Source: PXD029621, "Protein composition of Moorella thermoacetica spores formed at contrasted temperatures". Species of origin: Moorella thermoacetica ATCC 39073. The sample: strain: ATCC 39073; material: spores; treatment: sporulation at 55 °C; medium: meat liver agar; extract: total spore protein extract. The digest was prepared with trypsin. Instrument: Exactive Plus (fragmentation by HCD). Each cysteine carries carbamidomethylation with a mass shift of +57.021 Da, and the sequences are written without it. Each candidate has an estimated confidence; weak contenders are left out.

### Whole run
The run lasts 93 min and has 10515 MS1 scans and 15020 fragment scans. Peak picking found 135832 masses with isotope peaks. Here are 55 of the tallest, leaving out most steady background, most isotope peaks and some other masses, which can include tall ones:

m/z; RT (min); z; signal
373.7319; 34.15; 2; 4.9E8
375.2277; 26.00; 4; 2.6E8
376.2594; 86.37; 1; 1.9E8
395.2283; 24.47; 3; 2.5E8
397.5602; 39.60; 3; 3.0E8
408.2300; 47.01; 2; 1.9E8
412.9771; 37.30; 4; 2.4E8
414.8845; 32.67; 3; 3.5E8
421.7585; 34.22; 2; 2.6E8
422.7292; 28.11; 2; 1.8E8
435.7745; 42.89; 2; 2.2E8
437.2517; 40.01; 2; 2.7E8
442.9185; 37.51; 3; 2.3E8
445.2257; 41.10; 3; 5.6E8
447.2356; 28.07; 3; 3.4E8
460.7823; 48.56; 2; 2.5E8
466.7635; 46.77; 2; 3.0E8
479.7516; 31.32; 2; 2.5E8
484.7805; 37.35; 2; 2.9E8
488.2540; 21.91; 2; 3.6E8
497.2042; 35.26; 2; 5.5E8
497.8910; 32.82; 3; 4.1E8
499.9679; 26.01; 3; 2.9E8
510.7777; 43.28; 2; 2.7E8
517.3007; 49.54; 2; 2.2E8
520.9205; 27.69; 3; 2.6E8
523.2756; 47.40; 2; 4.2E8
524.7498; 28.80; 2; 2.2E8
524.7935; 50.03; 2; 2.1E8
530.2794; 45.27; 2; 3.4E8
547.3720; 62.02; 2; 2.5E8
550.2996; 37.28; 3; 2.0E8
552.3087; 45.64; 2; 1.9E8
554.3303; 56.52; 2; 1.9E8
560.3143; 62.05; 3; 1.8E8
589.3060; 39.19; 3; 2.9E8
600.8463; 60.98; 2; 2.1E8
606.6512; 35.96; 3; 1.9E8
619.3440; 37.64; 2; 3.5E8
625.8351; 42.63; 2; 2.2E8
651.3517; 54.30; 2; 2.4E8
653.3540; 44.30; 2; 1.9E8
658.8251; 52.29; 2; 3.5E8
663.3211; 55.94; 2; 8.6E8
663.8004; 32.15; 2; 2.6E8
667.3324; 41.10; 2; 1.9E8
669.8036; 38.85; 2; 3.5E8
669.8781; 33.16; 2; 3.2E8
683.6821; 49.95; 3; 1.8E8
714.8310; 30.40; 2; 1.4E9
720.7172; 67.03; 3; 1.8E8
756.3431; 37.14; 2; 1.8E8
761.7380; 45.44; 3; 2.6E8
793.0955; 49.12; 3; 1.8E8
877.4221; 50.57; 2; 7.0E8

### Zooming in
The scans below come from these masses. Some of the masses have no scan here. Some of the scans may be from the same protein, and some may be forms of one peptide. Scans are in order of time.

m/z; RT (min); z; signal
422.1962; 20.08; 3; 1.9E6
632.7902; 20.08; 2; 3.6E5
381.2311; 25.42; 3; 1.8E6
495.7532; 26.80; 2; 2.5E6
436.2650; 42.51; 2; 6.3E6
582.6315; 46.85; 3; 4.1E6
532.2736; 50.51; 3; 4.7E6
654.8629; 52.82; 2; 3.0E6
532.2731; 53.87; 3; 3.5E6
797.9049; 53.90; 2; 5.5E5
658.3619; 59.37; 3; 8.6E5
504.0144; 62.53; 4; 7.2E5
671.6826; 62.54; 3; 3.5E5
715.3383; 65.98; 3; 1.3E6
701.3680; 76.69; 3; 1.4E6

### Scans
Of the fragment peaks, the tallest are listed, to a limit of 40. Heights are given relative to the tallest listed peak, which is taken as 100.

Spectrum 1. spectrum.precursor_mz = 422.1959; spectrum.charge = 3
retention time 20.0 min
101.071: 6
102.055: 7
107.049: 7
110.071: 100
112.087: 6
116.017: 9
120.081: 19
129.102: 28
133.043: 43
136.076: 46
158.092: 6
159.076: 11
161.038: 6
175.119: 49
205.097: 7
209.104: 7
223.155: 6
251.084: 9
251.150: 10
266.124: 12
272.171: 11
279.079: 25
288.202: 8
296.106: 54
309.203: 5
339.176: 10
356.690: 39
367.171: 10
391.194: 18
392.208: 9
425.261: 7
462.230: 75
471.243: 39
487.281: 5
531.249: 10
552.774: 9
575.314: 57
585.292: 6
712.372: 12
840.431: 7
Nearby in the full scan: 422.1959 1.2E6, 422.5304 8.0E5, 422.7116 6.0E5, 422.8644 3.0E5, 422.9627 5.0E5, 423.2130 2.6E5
Top candidate: CYTGAHLASER, very high
Peak identities:
m/z 102.055: Imm-E
m/z 110.071: Imm-H
m/z 112.087: Imm-R-NH3
m/z 133.043: a1
m/z 136.076: Imm-Y
m/z 158.092: y1-NH3
m/z 159.076: internal-TG
m/z 175.119: y1
m/z 209.104: internal-AH
m/z 223.155: internal-HL-CO
m/z 251.150: internal-HL
m/z 266.124: internal-GAH
m/z 296.106: a2
m/z 356.690: y6++
m/z 367.171: internal-TGAH
m/z 391.194: y3
m/z 392.208: y7++
m/z 462.230: y4
m/z 471.243: y9++
m/z 552.774: y10++
m/z 575.314: y5
m/z 712.372: y6
m/z 840.431: y8

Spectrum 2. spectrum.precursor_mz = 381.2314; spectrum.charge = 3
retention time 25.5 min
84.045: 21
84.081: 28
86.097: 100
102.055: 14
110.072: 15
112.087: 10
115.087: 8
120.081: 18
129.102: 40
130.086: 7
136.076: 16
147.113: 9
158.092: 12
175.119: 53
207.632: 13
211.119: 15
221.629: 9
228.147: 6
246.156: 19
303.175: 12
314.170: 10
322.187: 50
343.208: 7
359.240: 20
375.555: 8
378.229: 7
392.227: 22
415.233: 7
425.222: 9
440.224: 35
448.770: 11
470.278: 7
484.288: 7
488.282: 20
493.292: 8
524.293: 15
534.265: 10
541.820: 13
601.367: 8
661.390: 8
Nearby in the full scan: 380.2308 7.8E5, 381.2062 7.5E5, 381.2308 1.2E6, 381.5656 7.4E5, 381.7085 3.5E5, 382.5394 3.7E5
Top candidate: RREVLELAR, very high
Peak identities:
m/z 84.045: Imm-E-H2O
m/z 86.097: Imm-L/I
m/z 102.055: Imm-E
m/z 112.087: Imm-R-NH3
m/z 158.092: y1-NH3
m/z 175.119: y1
m/z 221.629: b3++
m/z 228.147: y2-H2O
m/z 246.156: y2
m/z 314.170: internal-ELA
m/z 359.240: y3
m/z 375.555: p-NH3+++
m/z 392.227: b6++
m/z 425.222: b3-NH3
m/z 448.770: b7++
m/z 484.288: b8++
m/z 488.282: y4
m/z 493.292: y8++
m/z 524.293: b4-NH3
m/z 601.367: y5

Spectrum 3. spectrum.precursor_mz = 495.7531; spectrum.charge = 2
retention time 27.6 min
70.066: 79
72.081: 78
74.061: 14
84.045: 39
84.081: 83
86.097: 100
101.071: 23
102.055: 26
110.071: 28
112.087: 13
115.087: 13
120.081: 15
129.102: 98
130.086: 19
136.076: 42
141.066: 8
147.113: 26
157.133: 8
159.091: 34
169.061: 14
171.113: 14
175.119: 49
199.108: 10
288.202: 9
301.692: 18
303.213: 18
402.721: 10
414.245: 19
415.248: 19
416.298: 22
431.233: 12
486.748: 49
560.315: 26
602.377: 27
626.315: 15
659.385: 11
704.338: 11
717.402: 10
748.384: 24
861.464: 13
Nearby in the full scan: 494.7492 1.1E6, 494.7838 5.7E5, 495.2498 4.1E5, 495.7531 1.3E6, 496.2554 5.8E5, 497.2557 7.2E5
Top candidate: EGSDWLRK, very high
Peak identities:
m/z 84.045: Imm-E-H2O
m/z 84.081: Imm-K-NH3
m/z 86.097: Imm-L/I
m/z 102.055: a1
m/z 112.087: Imm-R-NH3
m/z 129.102: y1-H2O
m/z 130.086: y1-NH3
m/z 147.113: y1
m/z 159.091: Imm-W
m/z 169.061: b2-H2O
m/z 301.692: y4++
m/z 303.213: y2
m/z 402.721: y6++
m/z 416.298: y3
m/z 431.233: y7++
m/z 486.748: p-H2O++
m/z 602.377: y4
m/z 717.402: y5
m/z 861.464: y7

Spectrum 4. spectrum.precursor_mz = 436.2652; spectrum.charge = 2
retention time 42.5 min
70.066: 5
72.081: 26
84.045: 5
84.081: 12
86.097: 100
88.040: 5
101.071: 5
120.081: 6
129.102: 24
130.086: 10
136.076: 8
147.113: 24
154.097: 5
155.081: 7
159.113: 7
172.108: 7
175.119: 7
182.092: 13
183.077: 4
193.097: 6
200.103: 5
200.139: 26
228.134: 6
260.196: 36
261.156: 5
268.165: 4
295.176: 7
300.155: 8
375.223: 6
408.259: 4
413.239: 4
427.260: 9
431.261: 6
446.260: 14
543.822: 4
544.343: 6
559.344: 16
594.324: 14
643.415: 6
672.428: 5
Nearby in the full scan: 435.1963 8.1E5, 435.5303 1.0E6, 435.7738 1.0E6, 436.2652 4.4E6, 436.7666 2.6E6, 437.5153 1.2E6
Top candidate: QAILADLK, very high
Peak identities:
m/z 84.045: Imm-Q-NH3
m/z 84.081: Imm-K-NH3
m/z 86.097: Imm-L/I
m/z 88.040: Imm-D
m/z 101.071: a1
m/z 129.102: y1-H2O
m/z 130.086: y1-NH3
m/z 147.113: y1
m/z 172.108: a2
m/z 182.092: b2-H2O
m/z 183.077: b2-NH3
m/z 200.103: b2
m/z 260.196: y2
m/z 295.176: b3-H2O
m/z 300.155: internal-LAD
m/z 375.223: y3
m/z 408.259: b4-H2O
m/z 413.239: internal-ILAD
m/z 427.260: p-H2O++
m/z 446.260: y4
m/z 559.344: y5
m/z 594.324: b6-H2O
m/z 672.428: y6

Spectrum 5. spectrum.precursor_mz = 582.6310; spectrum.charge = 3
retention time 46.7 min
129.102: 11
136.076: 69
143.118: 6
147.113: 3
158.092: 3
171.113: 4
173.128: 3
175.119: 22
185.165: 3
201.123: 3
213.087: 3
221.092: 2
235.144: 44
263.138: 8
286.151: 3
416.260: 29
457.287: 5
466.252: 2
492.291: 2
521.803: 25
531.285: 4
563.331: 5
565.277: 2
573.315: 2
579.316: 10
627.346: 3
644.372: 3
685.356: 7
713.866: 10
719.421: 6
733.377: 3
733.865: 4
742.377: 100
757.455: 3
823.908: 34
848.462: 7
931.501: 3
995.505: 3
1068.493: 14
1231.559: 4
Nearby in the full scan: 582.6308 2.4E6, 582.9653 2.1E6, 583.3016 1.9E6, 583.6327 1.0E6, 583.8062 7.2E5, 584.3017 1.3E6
Top candidate: VYGGPDDERILDIQR, very high
Peak identities:
m/z 136.076: Imm-Y
m/z 158.092: y1-NH3
m/z 175.119: y1
m/z 213.087: internal-PD
m/z 221.092: internal-YG
m/z 235.144: a2
m/z 263.138: b2
m/z 286.151: y2-NH3
m/z 416.260: y3
m/z 457.287: y7++
m/z 521.803: y8++
m/z 531.285: y4
m/z 579.316: y9++
m/z 627.346: y5-NH3
m/z 644.372: y5
m/z 685.356: y11++
m/z 713.866: y12++
m/z 733.377: y13-H2O++
m/z 733.865: y13-NH3++
m/z 742.377: y13++
m/z 757.455: y6
m/z 823.908: y14++

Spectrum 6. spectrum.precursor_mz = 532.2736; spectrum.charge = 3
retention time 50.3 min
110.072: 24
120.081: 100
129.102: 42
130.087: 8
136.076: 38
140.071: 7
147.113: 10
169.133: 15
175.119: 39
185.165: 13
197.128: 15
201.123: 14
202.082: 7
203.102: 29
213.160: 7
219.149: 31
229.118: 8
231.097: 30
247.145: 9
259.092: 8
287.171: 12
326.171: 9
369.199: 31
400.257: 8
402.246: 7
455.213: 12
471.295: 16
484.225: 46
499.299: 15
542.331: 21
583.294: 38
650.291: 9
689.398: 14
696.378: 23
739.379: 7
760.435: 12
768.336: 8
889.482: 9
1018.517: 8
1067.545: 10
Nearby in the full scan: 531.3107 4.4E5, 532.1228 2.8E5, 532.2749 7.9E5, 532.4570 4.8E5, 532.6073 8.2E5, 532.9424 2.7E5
Top candidate: TETPVEEILVDGHR, very high
Peak identities:
m/z 110.072: Imm-H
m/z 175.119: y1
m/z 203.102: a2
m/z 231.097: b2
m/z 326.171: internal-PVE
m/z 369.199: y3
m/z 455.213: internal-PVEE
m/z 484.225: y4
m/z 583.294: y5
m/z 696.378: y6
m/z 768.336: b7-H2O
m/z 1067.545: y9

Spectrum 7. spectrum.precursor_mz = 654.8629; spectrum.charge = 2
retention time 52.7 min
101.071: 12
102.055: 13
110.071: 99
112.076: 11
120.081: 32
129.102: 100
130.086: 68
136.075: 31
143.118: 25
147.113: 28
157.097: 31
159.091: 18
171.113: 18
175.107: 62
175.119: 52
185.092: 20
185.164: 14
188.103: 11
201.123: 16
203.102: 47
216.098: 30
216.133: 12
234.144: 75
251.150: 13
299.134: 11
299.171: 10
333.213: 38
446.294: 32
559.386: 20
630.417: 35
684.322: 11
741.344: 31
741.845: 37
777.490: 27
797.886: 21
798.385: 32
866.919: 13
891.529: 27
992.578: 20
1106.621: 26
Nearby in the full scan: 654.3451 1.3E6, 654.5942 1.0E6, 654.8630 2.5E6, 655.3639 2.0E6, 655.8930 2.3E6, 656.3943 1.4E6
Top candidate: TTNTNFALLVSK, very high
Peak identities:
m/z 120.081: Imm-F
m/z 129.102: y1-H2O
m/z 130.086: y1-NH3
m/z 147.113: y1
m/z 175.107: a2
m/z 185.092: b2-H2O
m/z 188.103: internal-TN-CO
m/z 203.102: b2
m/z 216.098: internal-TN
m/z 216.133: y2-H2O
m/z 234.144: y2
m/z 299.134: b3-H2O
m/z 333.213: y3
m/z 446.294: y4
m/z 559.386: y5
m/z 630.417: y6
m/z 777.490: y7
m/z 891.529: y8
m/z 992.578: y9
m/z 1106.621: y10

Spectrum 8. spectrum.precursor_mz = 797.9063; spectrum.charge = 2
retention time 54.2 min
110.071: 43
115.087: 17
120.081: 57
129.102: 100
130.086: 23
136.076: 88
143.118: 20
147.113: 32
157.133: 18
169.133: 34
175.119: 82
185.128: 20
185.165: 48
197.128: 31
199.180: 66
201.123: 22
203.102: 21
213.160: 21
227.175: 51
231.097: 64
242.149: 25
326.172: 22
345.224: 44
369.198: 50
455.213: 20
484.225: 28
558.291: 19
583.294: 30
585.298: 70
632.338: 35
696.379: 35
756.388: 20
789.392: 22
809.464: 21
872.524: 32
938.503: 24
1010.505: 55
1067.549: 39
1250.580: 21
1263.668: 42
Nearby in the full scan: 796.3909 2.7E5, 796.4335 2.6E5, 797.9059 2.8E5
The same neutral mass as scan 6, at another charge, but 4 min later. Shared peaks include that scan's b2, y1, y3, y4, y5, y6 and y9.
Top candidate: TETPVEEILVDGHR, very high
Peak identities:
m/z 110.071: Imm-H
m/z 175.119: y1
m/z 203.102: a2
m/z 231.097: b2
m/z 326.172: internal-PVE
m/z 369.198: y3
m/z 455.213: internal-PVEE
m/z 484.225: y4
m/z 583.294: y5
m/z 632.338: y11++
m/z 696.379: y6
m/z 789.392: p-NH3++
m/z 809.464: y7
m/z 938.503: y8
m/z 1067.549: y9
m/z 1263.668: y11

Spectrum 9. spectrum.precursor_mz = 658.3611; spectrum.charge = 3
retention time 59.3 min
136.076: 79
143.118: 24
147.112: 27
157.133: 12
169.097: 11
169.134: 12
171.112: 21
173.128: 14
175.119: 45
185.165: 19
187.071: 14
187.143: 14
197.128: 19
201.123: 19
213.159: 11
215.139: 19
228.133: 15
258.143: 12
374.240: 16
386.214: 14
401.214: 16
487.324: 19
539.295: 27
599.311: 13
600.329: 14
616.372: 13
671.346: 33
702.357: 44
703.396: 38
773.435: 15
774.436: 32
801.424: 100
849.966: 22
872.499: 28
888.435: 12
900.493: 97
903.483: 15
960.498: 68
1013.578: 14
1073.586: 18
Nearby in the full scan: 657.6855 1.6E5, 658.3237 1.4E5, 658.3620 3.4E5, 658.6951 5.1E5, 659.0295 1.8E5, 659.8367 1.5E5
Top candidate: AVRPDYVVLGEASELNLK, very high
Peak identities:
m/z 136.076: Imm-Y
m/z 143.118: a2
m/z 147.112: y1
m/z 171.112: b2
m/z 185.165: internal-VL-CO
m/z 187.071: internal-GE
m/z 213.159: internal-VL
m/z 228.133: internal-LN
m/z 374.240: y3
m/z 401.214: b7++
m/z 487.324: y4
m/z 539.295: b5
m/z 600.329: b11++
m/z 616.372: y5
m/z 702.357: b6
m/z 703.396: y6
m/z 773.435: a7
m/z 774.436: y7
m/z 801.424: b7
m/z 872.499: a8
m/z 900.493: b8
m/z 903.483: y8
m/z 960.498: y9
m/z 1013.578: b9
m/z 1073.586: y10

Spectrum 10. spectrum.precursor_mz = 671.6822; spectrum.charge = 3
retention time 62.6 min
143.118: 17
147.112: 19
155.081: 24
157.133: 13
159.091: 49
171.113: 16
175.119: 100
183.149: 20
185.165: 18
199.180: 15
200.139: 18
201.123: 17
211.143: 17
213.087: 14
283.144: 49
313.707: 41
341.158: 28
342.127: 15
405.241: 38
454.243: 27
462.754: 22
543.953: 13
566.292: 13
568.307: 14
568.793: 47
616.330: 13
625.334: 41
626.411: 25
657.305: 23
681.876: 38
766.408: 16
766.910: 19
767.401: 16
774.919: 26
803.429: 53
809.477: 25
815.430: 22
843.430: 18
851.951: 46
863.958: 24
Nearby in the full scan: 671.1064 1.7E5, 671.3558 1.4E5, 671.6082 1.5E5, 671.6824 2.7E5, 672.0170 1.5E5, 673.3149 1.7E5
Top candidate: FYPGWLLPDDHELVRR, very high
Peak identities:
m/z 155.081: internal-PG
m/z 159.091: Imm-W
m/z 175.119: y1
m/z 183.149: internal-LP-CO
m/z 211.143: internal-LP
m/z 213.087: internal-PD
m/z 283.144: a2
m/z 341.158: internal-PGW
m/z 405.241: y6++
m/z 454.243: y7-NH3++
m/z 462.754: y7++
m/z 568.307: y14+++
m/z 568.793: y9++
m/z 616.330: y10-H2O++
m/z 625.334: y10++
m/z 681.876: y11++
m/z 766.408: y12-NH3++
m/z 766.910: y12-NH3++ isotope
m/z 774.919: y12++
m/z 803.429: y13++
m/z 809.477: y6
m/z 843.430: y14-NH3++
m/z 851.951: y14++

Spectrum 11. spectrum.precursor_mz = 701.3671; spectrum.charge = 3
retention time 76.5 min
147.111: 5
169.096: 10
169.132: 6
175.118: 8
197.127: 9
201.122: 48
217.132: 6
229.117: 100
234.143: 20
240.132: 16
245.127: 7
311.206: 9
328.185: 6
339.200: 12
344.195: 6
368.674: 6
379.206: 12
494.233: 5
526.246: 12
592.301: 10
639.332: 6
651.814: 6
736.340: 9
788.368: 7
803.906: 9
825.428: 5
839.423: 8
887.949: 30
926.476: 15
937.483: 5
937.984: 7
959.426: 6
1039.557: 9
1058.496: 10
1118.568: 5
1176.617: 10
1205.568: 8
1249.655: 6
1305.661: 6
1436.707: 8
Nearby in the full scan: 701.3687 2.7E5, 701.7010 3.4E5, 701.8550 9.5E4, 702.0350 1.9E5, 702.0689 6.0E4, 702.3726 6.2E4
Top candidate: VEVPAAVMEHLTSVIYESK, very high
Peak identities:
m/z 147.111: y1
m/z 169.096: internal-PA
m/z 169.132: internal-VP-CO
m/z 197.127: internal-VP
m/z 201.122: a2
m/z 229.117: b2
m/z 234.143: y2
m/z 240.132: internal-PAA
m/z 328.185: b3
m/z 339.200: internal-VPAA
m/z 526.246: y4
m/z 592.301: y16+++
m/z 639.332: y5
m/z 803.906: y14++
m/z 825.428: y7
m/z 839.423: y15++
m/z 887.949: y16++
m/z 937.483: y17++
m/z 937.984: y17++ isotope
m/z 1039.557: y9
m/z 1305.661: y11
m/z 1436.707: y12

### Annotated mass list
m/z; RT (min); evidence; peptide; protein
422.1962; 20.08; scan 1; CYTGAHLASER; Peptidase M20 (Q2RKL1)
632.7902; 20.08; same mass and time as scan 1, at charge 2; CYTGAHLASER; Peptidase M20 (Q2RKL1)
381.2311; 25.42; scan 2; RREVLELAR; Peptidase M20 (Q2RKL1)
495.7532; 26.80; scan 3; EGSDWLRK; FAD dependent oxidoreductase (Q2RG42)
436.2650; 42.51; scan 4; QAILADLK; FAD dependent oxidoreductase (Q2RG42)
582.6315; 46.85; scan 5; VYGGPDDERILDIQR; FAD dependent oxidoreductase (Q2RG42)
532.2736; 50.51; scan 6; TETPVEEILVDGHR; FAD dependent oxidoreductase (Q2RG42)
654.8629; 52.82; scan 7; TTNTNFALLVSK; FAD dependent oxidoreductase (Q2RG42)
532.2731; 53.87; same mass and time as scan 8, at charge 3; TETPVEEILVDGHR; FAD dependent oxidoreductase (Q2RG42)
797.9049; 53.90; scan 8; TETPVEEILVDGHR; FAD dependent oxidoreductase (Q2RG42)
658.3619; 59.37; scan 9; AVRPDYVVLGEASELNLK; Peptidase M20 (Q2RKL1)
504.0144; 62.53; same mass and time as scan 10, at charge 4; FYPGWLLPDDHELVRR; Peptidase M20 (Q2RKL1)
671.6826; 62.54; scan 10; FYPGWLLPDDHELVRR; Peptidase M20 (Q2RKL1)
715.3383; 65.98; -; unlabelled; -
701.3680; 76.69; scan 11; VEVPAAVMEHLTSVIYESK; FAD dependent oxidoreductase (Q2RG42)

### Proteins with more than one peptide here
- Scans 1, 2, 9 and 10: 4 peptides of Peptidase M20 (Moth_0710, Q2RKL1). These scans cover residues 7-15, 153-170 and 294-320 of its 394 residues.
- Scans 3, 4, 5, 6, 7, 8 and 11: 6 peptides of FAD dependent oxidoreductase (Moth_2310, Q2RG42). These scans cover residues 117-139, 173-186, 210-217, 237-255 and 299-310 of its 466 residues.